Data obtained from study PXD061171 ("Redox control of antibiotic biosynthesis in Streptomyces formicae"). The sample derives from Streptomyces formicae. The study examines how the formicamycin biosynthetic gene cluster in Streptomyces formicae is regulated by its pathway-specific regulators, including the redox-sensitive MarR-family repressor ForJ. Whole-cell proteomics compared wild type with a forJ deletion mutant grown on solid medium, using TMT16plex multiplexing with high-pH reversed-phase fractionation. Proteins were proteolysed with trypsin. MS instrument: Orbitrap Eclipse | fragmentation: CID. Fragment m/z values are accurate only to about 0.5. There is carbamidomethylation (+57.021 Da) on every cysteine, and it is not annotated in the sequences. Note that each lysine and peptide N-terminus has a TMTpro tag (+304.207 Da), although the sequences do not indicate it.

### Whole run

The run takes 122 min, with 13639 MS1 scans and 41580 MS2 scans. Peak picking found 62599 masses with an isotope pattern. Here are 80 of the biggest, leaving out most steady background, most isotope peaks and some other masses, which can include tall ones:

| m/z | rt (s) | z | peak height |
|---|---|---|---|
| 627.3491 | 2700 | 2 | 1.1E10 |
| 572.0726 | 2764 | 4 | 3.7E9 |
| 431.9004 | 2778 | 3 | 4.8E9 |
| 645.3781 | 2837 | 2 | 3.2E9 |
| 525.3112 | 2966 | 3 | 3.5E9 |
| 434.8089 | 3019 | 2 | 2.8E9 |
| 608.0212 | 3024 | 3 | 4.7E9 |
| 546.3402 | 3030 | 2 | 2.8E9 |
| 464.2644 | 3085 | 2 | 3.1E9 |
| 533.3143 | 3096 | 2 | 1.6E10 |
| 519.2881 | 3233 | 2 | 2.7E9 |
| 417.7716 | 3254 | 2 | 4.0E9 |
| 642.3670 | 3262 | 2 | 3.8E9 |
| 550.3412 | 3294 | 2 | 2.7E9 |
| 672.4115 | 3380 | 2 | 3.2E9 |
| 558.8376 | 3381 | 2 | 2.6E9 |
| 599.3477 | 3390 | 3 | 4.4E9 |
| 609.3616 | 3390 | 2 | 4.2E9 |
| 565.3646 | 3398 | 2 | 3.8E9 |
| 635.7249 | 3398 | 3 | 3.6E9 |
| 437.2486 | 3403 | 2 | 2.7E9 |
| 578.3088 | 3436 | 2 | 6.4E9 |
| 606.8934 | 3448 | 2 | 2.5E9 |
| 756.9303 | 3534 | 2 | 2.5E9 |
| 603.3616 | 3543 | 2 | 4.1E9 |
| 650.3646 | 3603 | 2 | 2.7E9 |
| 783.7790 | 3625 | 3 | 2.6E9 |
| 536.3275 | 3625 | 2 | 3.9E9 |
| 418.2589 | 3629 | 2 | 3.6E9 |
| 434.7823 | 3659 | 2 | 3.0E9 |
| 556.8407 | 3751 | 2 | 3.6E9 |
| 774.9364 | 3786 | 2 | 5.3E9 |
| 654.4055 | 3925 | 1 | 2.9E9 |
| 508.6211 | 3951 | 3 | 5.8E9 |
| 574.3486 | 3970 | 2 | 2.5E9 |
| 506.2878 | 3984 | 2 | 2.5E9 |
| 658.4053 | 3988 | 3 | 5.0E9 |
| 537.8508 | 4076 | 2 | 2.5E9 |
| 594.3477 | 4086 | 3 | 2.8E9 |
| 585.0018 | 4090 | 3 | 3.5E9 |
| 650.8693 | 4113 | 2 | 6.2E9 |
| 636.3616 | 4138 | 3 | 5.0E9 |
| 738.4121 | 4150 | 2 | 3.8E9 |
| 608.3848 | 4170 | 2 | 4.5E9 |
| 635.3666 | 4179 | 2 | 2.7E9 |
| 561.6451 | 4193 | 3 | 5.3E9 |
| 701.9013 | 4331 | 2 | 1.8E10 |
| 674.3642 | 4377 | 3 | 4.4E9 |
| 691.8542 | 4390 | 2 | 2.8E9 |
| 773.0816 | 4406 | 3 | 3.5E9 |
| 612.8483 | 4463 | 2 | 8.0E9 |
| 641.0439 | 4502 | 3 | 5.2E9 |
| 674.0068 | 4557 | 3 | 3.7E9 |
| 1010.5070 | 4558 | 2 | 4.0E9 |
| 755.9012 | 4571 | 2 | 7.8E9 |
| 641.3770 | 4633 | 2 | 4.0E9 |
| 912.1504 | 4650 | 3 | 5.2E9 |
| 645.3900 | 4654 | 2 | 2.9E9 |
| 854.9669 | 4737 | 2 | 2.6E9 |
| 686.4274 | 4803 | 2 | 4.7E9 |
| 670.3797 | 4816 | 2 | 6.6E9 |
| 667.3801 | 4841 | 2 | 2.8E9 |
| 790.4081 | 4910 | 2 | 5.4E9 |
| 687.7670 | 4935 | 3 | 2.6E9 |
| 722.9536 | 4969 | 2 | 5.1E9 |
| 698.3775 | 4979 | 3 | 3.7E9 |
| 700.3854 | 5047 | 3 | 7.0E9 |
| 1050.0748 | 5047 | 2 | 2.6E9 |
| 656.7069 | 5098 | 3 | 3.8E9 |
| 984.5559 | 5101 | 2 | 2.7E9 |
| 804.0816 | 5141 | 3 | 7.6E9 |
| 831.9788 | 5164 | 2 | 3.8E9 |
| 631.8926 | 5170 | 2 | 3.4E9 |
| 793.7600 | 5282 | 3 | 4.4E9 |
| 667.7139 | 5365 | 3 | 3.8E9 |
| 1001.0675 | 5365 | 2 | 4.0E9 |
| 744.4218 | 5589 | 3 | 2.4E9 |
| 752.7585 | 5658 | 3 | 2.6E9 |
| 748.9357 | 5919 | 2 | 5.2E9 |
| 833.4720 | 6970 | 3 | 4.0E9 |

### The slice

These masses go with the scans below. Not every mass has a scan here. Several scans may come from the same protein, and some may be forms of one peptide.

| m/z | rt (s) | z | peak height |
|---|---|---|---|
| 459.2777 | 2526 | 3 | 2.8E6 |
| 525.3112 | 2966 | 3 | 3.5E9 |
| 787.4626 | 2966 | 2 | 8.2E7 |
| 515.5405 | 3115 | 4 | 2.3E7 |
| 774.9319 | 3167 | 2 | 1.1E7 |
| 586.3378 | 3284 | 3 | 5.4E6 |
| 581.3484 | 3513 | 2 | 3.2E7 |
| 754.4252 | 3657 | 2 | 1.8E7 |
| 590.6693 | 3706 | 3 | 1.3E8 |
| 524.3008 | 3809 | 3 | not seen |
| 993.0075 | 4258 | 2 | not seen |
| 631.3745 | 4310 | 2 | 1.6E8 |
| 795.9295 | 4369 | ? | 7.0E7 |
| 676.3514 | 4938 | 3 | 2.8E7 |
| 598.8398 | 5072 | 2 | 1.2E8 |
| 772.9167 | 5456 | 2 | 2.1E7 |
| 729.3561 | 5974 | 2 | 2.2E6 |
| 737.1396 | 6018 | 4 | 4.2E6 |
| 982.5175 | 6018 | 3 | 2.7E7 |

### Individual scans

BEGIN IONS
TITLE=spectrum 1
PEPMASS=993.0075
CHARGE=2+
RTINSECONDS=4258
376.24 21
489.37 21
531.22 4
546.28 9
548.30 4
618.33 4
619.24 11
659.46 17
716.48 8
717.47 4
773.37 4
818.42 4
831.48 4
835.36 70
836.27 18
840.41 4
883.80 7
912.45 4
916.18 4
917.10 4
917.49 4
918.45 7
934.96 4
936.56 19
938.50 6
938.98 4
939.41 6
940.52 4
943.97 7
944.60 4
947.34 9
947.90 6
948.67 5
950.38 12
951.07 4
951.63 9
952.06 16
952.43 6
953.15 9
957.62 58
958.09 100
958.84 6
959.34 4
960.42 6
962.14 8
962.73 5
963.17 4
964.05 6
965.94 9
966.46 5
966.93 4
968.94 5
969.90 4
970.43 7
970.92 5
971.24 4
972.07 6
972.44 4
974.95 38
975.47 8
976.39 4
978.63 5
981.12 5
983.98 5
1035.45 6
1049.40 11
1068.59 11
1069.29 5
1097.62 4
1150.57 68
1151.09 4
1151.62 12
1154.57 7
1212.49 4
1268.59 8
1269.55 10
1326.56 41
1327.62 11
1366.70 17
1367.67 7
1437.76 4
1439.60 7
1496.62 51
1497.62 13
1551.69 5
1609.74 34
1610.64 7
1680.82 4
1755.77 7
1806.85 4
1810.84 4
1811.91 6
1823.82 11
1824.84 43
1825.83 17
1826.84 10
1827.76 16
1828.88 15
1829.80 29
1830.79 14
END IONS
Peak labels:
835.36  y7
1150.57  b9
1496.62  y14
1326.56  y12
1609.74  y15
489.37  b2
376.24  b1
936.56  b7
836.27  y7 isotope
1366.70  b11
659.46  b4
1497.62  y14 isotope
950.38  y8
619.24  y5
1049.40  y9
1327.62  y12 isotope
1269.55  y11
546.28  b3
716.48  b5
1439.60  y13
1610.64  y15 isotope
918.45  b7-H2O
1367.67  b11 isotope
1035.45  b8
1811.91  b15 isotope
983.98  precursor-H2O²⁺
1551.69  b13
1810.84  b15
717.47  b5 isotope
548.30  y4
1437.76  b12
773.37  b6
1212.49  y10
818.42  y7-NH3
531.22  y4-NH3
Assignment: AIGLGGYVDSEANCVR
How sure: 99%

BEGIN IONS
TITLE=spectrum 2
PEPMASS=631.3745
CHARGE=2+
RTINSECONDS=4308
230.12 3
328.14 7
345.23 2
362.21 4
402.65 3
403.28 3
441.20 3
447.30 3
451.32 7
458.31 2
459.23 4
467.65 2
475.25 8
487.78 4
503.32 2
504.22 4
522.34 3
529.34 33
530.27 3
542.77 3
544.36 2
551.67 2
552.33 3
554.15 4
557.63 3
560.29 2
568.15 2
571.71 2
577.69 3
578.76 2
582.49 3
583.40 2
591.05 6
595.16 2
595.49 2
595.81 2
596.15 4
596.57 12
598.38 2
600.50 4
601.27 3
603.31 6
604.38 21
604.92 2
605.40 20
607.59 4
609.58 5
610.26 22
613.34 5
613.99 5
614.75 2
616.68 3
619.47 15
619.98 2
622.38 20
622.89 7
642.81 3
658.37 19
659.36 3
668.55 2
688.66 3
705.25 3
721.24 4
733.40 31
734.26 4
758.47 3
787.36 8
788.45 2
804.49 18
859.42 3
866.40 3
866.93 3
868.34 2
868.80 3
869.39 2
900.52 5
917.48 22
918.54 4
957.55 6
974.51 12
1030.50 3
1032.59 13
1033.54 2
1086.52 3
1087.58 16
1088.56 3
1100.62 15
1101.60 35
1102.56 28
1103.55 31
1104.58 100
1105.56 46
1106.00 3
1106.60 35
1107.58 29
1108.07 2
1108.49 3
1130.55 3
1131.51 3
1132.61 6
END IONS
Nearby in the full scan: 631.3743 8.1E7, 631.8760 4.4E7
Peak labels:
529.34  y5
733.40  b4
917.48  b6
604.38  b3
622.38  precursor-H2O²⁺
658.37  y6
804.49  b5
1087.58  b8
974.51  b7
787.36  y7
475.25  b2
328.14  y3-NH3
900.52  y8
362.21  b1
918.54  b6 isotope
734.26  b4 isotope
530.27  y5 isotope
1088.56  b8 isotope
447.30  a2
659.36  y6 isotope
345.23  y3
788.45  y7 isotope
458.31  y4
Assignment: GIEEAIGLR
How sure: 99%

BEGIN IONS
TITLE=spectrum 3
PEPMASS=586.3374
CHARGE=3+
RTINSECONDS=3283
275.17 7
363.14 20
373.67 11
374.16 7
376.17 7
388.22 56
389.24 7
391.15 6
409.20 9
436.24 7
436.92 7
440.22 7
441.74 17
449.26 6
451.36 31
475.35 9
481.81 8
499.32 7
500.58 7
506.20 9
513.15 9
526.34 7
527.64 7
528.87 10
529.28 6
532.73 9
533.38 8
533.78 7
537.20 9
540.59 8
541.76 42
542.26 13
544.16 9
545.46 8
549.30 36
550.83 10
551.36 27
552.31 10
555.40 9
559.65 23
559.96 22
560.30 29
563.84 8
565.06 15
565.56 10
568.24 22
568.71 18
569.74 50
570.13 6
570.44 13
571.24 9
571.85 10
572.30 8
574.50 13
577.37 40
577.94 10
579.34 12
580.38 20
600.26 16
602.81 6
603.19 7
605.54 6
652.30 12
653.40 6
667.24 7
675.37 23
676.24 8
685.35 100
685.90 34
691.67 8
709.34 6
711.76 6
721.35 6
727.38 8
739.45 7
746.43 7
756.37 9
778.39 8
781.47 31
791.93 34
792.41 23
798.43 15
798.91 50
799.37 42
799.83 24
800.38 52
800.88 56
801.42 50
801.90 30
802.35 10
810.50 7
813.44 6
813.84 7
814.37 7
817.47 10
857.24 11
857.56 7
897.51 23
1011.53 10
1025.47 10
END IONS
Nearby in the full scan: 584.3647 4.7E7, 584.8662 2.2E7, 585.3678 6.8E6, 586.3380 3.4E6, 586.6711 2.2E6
Peak labels:
685.35  b11²⁺
388.22  y4
541.76  y11²⁺
799.37  b6-H2O
791.93  b14²⁺
675.37  b4
600.26  y6
579.34  b9²⁺
817.47  b6
1011.53  y10
756.37  y7 or b13²⁺
506.20  y10²⁺
475.35  b2
676.24  b4 isotope
376.17  b1
389.24  y4 isotope
746.43  b5
Assignment: AVAEAALARPDAAAR
How sure: 99%

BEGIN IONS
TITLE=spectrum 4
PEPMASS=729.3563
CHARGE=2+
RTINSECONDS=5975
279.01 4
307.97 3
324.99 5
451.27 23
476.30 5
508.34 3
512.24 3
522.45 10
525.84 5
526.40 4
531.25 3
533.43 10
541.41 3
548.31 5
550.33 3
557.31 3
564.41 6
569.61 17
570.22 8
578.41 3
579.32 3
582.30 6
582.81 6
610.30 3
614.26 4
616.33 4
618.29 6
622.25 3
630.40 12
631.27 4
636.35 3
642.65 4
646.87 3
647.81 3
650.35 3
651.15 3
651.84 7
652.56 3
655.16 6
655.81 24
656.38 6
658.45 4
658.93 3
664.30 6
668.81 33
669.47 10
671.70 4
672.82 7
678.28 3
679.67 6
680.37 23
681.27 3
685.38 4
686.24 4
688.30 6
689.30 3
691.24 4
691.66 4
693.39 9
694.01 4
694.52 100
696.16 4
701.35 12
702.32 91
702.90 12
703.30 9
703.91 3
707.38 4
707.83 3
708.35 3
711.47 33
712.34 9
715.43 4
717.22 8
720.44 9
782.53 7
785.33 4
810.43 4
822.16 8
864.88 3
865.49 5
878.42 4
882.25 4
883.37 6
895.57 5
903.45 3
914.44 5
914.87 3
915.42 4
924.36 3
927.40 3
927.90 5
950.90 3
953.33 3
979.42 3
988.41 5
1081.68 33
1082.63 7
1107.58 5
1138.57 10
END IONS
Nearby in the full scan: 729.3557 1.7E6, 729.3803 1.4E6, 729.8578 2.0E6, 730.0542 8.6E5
Peak labels: none made
Assignment: not identified

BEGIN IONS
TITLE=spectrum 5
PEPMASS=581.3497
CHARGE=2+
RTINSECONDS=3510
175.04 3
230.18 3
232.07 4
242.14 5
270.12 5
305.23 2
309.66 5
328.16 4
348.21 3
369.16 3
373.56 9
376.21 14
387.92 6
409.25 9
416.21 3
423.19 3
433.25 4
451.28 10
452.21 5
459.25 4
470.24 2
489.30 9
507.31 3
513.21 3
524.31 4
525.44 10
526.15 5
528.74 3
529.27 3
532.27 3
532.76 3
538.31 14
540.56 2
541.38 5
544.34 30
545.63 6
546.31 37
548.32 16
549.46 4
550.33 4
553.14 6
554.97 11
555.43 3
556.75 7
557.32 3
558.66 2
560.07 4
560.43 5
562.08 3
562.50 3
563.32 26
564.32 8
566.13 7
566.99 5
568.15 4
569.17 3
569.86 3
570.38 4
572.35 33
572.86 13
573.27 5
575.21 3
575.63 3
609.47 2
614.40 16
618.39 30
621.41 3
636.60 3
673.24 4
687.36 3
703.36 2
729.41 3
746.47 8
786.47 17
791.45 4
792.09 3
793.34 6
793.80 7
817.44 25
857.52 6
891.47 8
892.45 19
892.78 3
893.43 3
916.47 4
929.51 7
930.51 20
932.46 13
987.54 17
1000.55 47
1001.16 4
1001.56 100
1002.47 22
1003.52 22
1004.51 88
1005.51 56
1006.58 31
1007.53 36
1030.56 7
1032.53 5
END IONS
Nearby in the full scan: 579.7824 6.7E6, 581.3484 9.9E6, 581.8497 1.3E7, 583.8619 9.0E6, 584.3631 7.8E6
Peak labels:
572.35  precursor-H2O²⁺
544.34  y5
618.39  b3
817.44  b5
930.51  b6
987.54  b7
786.47  y7
376.21  b1
489.30  b2
746.47  b4
232.07  y2
673.24  y6
348.21  a1
175.04  y1
416.21  y4
729.41  b4-NH3
Assignment: ALEQAIGR
How sure: 99%

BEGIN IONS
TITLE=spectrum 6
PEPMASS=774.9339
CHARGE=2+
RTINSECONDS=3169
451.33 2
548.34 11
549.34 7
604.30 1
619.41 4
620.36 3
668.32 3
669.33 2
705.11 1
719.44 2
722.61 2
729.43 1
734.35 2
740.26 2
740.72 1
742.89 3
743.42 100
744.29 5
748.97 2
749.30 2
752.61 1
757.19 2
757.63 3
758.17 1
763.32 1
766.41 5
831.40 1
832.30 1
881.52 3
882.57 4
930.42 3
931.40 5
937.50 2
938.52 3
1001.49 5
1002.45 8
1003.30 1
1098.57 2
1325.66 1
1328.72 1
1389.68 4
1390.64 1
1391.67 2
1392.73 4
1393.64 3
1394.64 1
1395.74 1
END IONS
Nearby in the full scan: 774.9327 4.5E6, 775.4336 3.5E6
Peak labels:
548.34  y2
1001.49  b6
619.41  y3
668.32  b3
930.42  b5
881.52  y5
669.33  b3 isotope
1098.57  b7
451.33  y1
831.40  b4
Assignment: M[+15.9949]TDYVAPK
How sure: 99%

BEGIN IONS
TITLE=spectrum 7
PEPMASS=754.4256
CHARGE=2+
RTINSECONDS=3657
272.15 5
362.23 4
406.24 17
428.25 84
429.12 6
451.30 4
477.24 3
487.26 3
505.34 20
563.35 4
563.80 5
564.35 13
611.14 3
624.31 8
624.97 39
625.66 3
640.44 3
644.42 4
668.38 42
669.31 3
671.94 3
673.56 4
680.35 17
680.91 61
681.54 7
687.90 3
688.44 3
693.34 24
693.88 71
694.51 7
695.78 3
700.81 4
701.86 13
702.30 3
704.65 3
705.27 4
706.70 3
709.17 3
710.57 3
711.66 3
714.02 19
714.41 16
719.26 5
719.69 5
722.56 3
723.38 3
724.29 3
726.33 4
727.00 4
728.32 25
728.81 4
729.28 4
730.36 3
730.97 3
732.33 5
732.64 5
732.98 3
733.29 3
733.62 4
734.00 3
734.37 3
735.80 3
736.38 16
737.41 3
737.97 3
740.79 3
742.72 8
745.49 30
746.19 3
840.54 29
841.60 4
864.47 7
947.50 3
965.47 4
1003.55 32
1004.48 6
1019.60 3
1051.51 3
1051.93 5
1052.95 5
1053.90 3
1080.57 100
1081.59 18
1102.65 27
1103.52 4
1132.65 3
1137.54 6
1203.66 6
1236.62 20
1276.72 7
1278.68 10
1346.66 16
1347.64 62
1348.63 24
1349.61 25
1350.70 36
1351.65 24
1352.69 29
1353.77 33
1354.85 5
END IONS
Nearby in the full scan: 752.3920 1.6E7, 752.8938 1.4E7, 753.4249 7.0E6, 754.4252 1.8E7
Peak labels:
1080.57  b7
428.25  y4
668.38  b3
1003.55  y9
745.49  precursor-H2O²⁺
840.54  y8
1102.65  y10
505.34  b2
1236.62  b9
1081.59  b7 isotope
406.24  b1
864.47  b5
1137.54  b8
1004.48  y9 isotope
429.12  y4 isotope
272.15  y2
965.47  b6
841.60  y8 isotope
1103.52  y10 isotope
644.42  y6
726.33  y7-NH3
640.44  a3
669.31  b3 isotope
947.50  b6-H2O
487.26  b2-H2O
477.24  a2
Assignment: TVYPVTDGVPR
How sure: 99%

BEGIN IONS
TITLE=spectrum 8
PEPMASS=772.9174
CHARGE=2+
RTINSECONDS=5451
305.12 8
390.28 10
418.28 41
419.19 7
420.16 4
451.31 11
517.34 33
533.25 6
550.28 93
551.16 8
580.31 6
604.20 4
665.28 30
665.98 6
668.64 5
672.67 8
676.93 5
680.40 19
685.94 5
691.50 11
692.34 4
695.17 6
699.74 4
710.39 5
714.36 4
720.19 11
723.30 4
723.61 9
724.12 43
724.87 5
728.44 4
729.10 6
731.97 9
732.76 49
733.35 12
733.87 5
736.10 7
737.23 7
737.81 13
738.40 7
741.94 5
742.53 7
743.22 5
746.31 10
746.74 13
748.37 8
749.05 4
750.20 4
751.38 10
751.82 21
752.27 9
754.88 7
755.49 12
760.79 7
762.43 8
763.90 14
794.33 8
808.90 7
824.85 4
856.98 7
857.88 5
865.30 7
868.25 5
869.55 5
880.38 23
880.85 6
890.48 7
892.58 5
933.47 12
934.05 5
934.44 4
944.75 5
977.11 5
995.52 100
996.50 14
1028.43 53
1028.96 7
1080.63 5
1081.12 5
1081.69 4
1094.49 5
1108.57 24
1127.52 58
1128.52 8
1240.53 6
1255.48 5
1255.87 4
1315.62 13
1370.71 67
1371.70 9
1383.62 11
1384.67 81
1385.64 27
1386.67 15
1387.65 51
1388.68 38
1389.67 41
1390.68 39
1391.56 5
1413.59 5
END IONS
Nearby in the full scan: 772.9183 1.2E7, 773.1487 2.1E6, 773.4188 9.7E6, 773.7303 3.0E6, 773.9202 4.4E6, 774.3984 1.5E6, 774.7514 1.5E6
Peak labels:
995.52  b6
550.28  y4
1370.71  b9
1127.52  y9
1028.43  y8
418.28  b1
517.34  b2
665.28  y5
1108.57  b7
880.38  b5
680.40  b3
763.90  precursor-H2O²⁺
996.50  b6 isotope
733.35  b4-H2O
751.38  b4
390.28  a1
1371.70  b9 isotope
1128.52  y9 isotope
794.33  y6
551.16  y4 isotope
865.30  y7
533.25  y4-NH3
1080.63  a7
Assignment: LVYAEDLFDR
How sure: 99%

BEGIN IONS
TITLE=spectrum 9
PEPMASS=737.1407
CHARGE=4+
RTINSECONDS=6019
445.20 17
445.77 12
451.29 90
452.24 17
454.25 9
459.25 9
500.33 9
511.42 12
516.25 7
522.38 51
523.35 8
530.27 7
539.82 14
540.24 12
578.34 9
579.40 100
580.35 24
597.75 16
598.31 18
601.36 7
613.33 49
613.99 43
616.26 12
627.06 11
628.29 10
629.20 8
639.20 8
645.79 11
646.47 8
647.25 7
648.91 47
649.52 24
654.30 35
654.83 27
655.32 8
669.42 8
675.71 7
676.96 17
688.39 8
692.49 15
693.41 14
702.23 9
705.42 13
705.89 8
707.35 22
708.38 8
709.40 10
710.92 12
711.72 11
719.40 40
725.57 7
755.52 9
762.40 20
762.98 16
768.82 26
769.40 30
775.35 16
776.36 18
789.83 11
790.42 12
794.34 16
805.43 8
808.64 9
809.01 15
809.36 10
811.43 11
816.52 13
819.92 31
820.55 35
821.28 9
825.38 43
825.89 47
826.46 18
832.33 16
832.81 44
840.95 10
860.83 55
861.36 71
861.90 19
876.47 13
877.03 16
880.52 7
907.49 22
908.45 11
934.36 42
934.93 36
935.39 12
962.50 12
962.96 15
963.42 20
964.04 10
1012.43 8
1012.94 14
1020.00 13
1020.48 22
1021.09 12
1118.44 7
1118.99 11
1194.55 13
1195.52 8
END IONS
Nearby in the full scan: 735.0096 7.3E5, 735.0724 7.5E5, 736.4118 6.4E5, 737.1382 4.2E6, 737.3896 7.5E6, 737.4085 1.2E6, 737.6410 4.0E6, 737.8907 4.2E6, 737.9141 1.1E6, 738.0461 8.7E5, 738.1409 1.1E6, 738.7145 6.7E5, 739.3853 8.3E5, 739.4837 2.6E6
Peak labels:
579.40  y3
451.29  y1
861.36  b14²⁺
522.38  y2
613.33  y9²⁺
825.89  b13²⁺
648.91  y10²⁺
934.93  b15²⁺
819.92  y14²⁺
768.82  b12²⁺
580.35  y3 isotope
907.49  b5
707.35  b3
762.40  y13²⁺
776.36  b4-H2O
452.24  y1 isotope
794.34  b4
692.49  y4
1020.00  y18²⁺
705.42  y11²⁺
1194.55  b8
876.47  y15²⁺
962.50  y17²⁺
908.45  b5 isotope
578.34  b2
523.35  y2 isotope
1012.43  b17²⁺
708.38  b3 isotope
1195.52  b8 isotope
Assignment: SWESIDGDLDGGLAFGVTELGAK
How sure: 99%

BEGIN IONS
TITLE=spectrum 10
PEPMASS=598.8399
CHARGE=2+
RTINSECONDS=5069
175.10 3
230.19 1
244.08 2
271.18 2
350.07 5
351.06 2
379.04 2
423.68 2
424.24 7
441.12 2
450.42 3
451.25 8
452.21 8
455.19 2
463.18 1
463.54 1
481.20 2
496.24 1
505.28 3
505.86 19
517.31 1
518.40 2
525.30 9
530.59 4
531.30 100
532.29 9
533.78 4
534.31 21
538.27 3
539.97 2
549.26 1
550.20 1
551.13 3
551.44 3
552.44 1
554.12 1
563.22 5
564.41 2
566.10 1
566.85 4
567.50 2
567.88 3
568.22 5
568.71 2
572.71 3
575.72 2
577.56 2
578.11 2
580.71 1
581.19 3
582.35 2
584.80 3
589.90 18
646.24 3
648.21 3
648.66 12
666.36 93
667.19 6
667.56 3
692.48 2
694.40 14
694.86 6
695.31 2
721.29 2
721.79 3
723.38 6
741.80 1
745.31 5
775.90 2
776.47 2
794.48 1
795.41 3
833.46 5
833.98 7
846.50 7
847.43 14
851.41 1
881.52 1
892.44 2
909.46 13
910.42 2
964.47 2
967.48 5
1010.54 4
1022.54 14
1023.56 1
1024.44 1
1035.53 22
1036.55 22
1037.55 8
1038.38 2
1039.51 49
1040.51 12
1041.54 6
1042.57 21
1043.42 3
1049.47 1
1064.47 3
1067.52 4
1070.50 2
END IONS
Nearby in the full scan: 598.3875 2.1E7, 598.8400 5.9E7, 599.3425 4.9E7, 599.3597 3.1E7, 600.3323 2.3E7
Peak labels:
531.30  y4
666.36  b3
534.31  b2-NH3
589.90  precursor-H2O²⁺
1022.54  b6
909.46  b5
532.29  y4 isotope
424.24  a1
667.19  b3 isotope
723.38  b4
745.31  y6
551.44  b2
646.24  y5
175.10  y1
271.18  y2-NH3
910.42  b5 isotope
1023.56  b6 isotope
Assignment: FVDGWLR
How sure: 98%

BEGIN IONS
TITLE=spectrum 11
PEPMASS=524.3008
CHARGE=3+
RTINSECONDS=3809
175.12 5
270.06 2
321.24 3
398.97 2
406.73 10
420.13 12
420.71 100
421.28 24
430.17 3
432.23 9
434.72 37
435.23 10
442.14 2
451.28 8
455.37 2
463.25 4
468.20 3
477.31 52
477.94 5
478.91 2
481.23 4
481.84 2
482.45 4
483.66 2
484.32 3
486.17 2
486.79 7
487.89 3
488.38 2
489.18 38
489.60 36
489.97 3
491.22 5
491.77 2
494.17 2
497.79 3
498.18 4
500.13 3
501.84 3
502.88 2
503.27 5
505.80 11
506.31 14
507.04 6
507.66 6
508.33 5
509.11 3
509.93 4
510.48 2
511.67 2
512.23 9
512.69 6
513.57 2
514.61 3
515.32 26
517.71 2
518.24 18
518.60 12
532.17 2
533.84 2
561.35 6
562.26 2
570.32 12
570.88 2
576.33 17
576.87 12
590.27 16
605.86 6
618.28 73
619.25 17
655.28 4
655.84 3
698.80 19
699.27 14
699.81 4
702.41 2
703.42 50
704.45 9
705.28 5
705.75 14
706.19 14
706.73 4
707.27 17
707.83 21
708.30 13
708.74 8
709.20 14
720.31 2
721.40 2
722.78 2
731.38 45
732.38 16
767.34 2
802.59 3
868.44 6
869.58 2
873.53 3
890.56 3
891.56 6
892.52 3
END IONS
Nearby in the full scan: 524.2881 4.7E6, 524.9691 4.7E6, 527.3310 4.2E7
Peak labels:
420.71  b5²⁺
618.28  y6
477.31  b6²⁺
703.42  b4
731.38  y7
434.72  y8²⁺
698.80  b11²⁺
619.25  y6 isotope
576.33  y11²⁺
732.38  y7 isotope
590.27  b3
570.32  b8²⁺
420.13  b1
518.60  precursor-H2O³⁺
505.80  b7²⁺
704.45  b4 isotope
432.23  y4
868.44  y8
605.86  b9²⁺
175.12  y1
869.58  y8 isotope
Assignment: DVALHLGEAVSR
How sure: 99%

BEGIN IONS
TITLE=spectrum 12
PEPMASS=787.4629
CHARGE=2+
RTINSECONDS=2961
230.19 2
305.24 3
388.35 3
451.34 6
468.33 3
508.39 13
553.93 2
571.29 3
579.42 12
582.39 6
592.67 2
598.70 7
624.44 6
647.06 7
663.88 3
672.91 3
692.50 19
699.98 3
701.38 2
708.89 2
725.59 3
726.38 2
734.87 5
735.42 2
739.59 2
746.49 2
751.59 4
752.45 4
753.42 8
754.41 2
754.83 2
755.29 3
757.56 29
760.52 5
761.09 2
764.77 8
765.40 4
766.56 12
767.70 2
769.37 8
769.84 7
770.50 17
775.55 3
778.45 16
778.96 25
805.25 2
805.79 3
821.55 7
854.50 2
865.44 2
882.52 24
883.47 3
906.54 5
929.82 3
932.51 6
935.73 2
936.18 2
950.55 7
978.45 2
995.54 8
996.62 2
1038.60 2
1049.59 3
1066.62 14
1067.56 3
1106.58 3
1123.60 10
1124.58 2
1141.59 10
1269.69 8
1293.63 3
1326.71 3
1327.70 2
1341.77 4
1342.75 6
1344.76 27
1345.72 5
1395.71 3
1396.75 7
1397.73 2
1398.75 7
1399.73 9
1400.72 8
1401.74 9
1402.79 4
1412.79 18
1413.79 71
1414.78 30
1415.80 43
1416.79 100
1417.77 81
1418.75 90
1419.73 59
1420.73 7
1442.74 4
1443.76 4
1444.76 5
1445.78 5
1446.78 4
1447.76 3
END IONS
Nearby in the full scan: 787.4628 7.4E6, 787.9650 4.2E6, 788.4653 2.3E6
Peak labels:
882.52  b4
692.50  y4
778.45  precursor-H2O²⁺
1066.62  b6
508.39  y2
579.42  y3
1123.60  b7
753.42  b3
995.54  b5
950.55  y6
821.55  y5
932.51  y6-H2O
624.44  b2
451.34  y1
883.47  b4 isotope
1067.56  b6 isotope
468.33  b1
1049.59  b6-NH3
854.50  a4
754.41  b3 isotope
996.62  b5 isotope
1038.60  a6
735.42  b3-H2O
865.44  b4-NH3
1124.58  b7 isotope
Assignment: YREEIAGK
How sure: 90%

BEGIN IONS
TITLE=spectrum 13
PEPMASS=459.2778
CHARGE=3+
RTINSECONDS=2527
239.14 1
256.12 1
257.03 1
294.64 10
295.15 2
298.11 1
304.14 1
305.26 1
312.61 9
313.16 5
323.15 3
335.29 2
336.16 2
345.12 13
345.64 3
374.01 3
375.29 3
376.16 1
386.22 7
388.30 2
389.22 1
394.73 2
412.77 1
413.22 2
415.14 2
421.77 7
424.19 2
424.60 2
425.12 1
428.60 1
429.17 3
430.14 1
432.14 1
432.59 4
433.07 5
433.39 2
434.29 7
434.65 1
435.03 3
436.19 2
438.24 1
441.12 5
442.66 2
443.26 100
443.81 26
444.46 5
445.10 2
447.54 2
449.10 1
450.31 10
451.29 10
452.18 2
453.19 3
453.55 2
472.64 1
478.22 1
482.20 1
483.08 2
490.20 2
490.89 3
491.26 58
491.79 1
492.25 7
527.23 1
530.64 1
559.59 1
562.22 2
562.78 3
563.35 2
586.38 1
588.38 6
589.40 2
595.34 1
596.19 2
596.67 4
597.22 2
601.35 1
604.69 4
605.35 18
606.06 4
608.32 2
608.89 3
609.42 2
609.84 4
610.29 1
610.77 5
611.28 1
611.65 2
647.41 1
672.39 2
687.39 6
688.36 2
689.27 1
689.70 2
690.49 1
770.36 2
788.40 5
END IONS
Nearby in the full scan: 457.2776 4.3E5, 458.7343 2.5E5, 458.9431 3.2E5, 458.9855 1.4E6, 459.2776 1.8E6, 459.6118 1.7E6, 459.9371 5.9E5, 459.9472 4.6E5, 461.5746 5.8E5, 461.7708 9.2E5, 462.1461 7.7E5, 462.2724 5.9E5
Peak labels:
443.26  y5²⁺
491.26  b2
345.12  y3²⁺
451.29  y1
294.64  y2²⁺ or b3²⁺
687.39  b4
452.18  y1 isotope
688.36  b4 isotope
Assignment: ADPVTHK
How sure: 99%

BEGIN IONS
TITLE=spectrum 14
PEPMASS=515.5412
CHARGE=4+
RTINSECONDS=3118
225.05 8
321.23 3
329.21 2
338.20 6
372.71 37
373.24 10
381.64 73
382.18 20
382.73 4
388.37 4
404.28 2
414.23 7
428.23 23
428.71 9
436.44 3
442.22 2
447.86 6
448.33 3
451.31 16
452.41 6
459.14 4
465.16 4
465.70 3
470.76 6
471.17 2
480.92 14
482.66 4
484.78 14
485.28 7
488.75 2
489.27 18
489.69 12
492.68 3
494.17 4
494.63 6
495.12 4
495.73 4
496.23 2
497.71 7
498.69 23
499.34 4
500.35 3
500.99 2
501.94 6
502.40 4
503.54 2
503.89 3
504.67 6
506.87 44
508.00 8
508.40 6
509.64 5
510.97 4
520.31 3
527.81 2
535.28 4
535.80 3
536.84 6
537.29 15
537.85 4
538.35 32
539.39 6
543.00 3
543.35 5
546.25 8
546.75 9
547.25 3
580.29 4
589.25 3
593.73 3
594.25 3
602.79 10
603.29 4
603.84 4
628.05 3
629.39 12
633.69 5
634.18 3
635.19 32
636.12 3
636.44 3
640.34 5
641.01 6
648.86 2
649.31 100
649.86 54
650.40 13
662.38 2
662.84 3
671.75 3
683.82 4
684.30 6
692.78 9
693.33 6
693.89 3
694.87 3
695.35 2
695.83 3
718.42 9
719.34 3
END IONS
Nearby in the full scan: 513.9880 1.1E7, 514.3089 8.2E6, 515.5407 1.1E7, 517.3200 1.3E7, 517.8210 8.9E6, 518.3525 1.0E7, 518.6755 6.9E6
Peak labels:
649.31  b9²⁺
381.64  y4²⁺
538.35  y2
428.23  b5²⁺
451.31  y1
537.29  b12³⁺ or y7-H2O²⁺
484.78  b6²⁺
602.79  y8²⁺
692.78  b10²⁺
718.42  b4
546.75  y7²⁺ or y12-H2O³⁺
539.39  y2 isotope
452.41  y1 isotope
719.34  b4 isotope
404.28  b1
Assignment: VGQEHLTLDSHSK
How sure: 99%

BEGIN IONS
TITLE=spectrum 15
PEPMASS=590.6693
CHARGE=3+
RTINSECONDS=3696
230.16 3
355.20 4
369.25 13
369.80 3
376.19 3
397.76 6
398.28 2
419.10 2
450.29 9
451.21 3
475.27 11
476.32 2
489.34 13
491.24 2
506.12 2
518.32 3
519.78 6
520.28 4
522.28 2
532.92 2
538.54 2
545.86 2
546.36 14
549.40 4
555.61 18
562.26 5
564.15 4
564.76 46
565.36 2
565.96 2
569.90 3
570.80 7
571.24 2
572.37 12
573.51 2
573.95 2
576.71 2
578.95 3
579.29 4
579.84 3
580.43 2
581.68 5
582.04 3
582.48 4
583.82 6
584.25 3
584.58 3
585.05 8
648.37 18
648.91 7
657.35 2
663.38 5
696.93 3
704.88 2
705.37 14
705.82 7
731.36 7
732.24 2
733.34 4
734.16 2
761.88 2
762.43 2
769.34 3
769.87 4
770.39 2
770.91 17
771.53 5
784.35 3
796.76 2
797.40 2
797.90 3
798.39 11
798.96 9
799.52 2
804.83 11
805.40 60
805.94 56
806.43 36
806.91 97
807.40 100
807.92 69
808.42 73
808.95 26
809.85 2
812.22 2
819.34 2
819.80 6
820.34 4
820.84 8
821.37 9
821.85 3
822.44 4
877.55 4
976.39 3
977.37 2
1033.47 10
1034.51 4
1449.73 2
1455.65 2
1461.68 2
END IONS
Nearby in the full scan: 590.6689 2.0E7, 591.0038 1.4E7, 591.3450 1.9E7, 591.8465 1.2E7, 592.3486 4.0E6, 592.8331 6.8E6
Peak labels:
648.37  b6²⁺
705.37  b7²⁺
369.25  b1²⁺
798.39  b8²⁺
475.27  y3
1033.47  y8
583.82  b5²⁺
1034.51  y8 isotope
976.39  y7
476.32  y3 isotope
977.37  y7 isotope
Assignment: KGPFQENWR
How sure: 80%

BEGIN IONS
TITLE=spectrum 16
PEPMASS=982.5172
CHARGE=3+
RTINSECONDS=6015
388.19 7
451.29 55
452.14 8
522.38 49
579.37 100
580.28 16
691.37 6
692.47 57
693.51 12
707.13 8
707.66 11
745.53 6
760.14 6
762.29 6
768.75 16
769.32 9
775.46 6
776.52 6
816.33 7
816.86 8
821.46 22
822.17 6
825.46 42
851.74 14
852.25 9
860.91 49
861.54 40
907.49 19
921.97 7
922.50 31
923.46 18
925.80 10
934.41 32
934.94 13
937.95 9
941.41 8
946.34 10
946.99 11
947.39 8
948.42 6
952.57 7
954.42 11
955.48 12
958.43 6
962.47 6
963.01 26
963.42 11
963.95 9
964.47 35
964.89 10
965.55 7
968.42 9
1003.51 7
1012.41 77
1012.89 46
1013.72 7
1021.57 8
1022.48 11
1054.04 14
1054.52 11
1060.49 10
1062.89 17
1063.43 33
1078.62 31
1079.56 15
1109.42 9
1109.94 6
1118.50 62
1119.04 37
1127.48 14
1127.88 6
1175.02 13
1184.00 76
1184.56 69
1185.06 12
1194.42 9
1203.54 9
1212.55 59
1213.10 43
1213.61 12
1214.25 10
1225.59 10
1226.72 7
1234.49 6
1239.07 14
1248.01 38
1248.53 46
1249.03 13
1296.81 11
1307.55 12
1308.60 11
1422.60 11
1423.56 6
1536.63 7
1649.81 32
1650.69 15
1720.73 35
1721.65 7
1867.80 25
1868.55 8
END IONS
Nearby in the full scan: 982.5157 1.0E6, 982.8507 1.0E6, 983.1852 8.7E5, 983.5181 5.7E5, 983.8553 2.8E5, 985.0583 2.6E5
Same neutral mass as scan 9, in a different charge state and at about the same time. Recurring here: that scan's b15²⁺, b17²⁺, y1, y2, y3, y4, y13²⁺ and y17²⁺.
Peak labels:
579.37  y3
1012.41  b17²⁺
1184.00  b20²⁺
1118.50  b19-H2O²⁺
1212.55  b21²⁺
692.47  y4
451.29  y1
860.91  b14²⁺
522.38  y2
1248.53  b22²⁺
825.46  b13²⁺
1720.73  b14
1063.43  b18²⁺
1649.81  b13
922.50  y6
1078.62  y8
1867.80  b15
821.46  y5
907.49  b5
923.46  y6 isotope
580.28  y3 isotope
768.75  b12²⁺
1650.69  b13 isotope
1239.07  b22-H2O²⁺
1127.48  b19²⁺
1054.04  b18-H2O²⁺
934.94  b15²⁺
1175.02  b20-H2O²⁺
1307.55  b9
693.51  y4 isotope
1296.81  y10
1422.60  b10
963.42  b16²⁺
1022.48  b6
1308.60  b9 isotope
1225.59  y9
1194.42  b8
1203.54  b21-H2O²⁺
1021.57  y7
452.14  y1 isotope
1226.72  y9 isotope
1536.63  b12
816.33  b13-H2O²⁺
1721.65  b14 isotope
1423.56  b10 isotope
962.47  y17²⁺
762.29  y13²⁺
Assignment: SWESIDGDLDGGLAFGVTELGAK
How sure: 99%

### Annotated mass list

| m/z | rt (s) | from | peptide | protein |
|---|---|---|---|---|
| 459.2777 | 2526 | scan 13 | ADPVTHK | Hydrolases or acyltransferases (Alpha/beta hydrolase superfamily) (A0A291Q2C2) |
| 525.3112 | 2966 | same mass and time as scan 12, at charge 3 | YREEIAGK | rplE |
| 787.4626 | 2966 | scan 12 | YREEIAGK | rplE |
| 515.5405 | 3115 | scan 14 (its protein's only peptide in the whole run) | VGQEHLTLDSHSK | D-inositol 3-phosphate glycosyltransferase (A0A291Q597) (rests on one peptide) |
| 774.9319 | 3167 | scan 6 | M[+15.9949]TDYVAPK | dapD |
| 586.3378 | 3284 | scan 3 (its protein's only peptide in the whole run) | AVAEAALARPDAAAR | Putative secreted oxidoreductase (A0A291Q8J0) (rests on one peptide) |
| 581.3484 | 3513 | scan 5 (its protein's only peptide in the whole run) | ALEQAIGR | cds1 (rests on one peptide) |
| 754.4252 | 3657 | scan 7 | TVYPVTDGVPR | Siderophore biosynthesis non-ribosomal peptide synthetase modules, Bacillibactin synthetase component F (A0A291Q2I1) |
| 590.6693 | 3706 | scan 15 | KGPFQENWR (uncertain) | Hydrolases or acyltransferases (Alpha/beta hydrolase superfamily) (A0A291Q2C2), if the peptide is right |
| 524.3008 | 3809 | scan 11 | DVALHLGEAVSR | Long-chain-fatty-acid--CoA ligase (A0A291QJH5) |
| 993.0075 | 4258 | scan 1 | AIGLGGYVDSEANCVR | LPXTG cell wall anchor domain-containing protein (A0A291QE93) |
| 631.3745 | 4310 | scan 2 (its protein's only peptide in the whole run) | GIEEAIGLR | NADH dehydrogenase (A0A291Q9V5) (rests on one peptide) |
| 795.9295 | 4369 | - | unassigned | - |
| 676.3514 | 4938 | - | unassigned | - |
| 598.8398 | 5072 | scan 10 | FVDGWLR | Long-chain-fatty-acid--CoA ligase (A0A291QJH5) |
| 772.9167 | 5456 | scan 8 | LVYAEDLFDR | Siderophore biosynthesis non-ribosomal peptide synthetase modules, Bacillibactin synthetase component F (A0A291Q2I1) |
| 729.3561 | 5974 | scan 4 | unassigned | - |
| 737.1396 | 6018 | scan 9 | SWESIDGDLDGGLAFGVTELGAK | LPXTG cell wall anchor domain-containing protein (A0A291QE93) |
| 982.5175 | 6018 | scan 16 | SWESIDGDLDGGLAFGVTELGAK | LPXTG cell wall anchor domain-containing protein (A0A291QE93) |

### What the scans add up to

- Scans 1, 9 and 16: 2 peptides of LPXTG cell wall anchor domain-containing protein (KY5_4870c, A0A291QE93). These scans cover residues 195-217 and 239-254 of its 344 residues.
- Scans 7 and 8: 2 peptides of Siderophore biosynthesis non-ribosomal peptide synthetase modules, Bacillibactin synthetase component F (KY5_0911, A0A291Q2I1). These scans cover residues 73-83 and 413-422 of its 2612 residues.
- Scans 10 and 11: 2 peptides of Long-chain-fatty-acid--CoA ligase (KY5_6714, A0A291QJH5). These scans cover residues 26-37 and 342-348 of its 468 residues.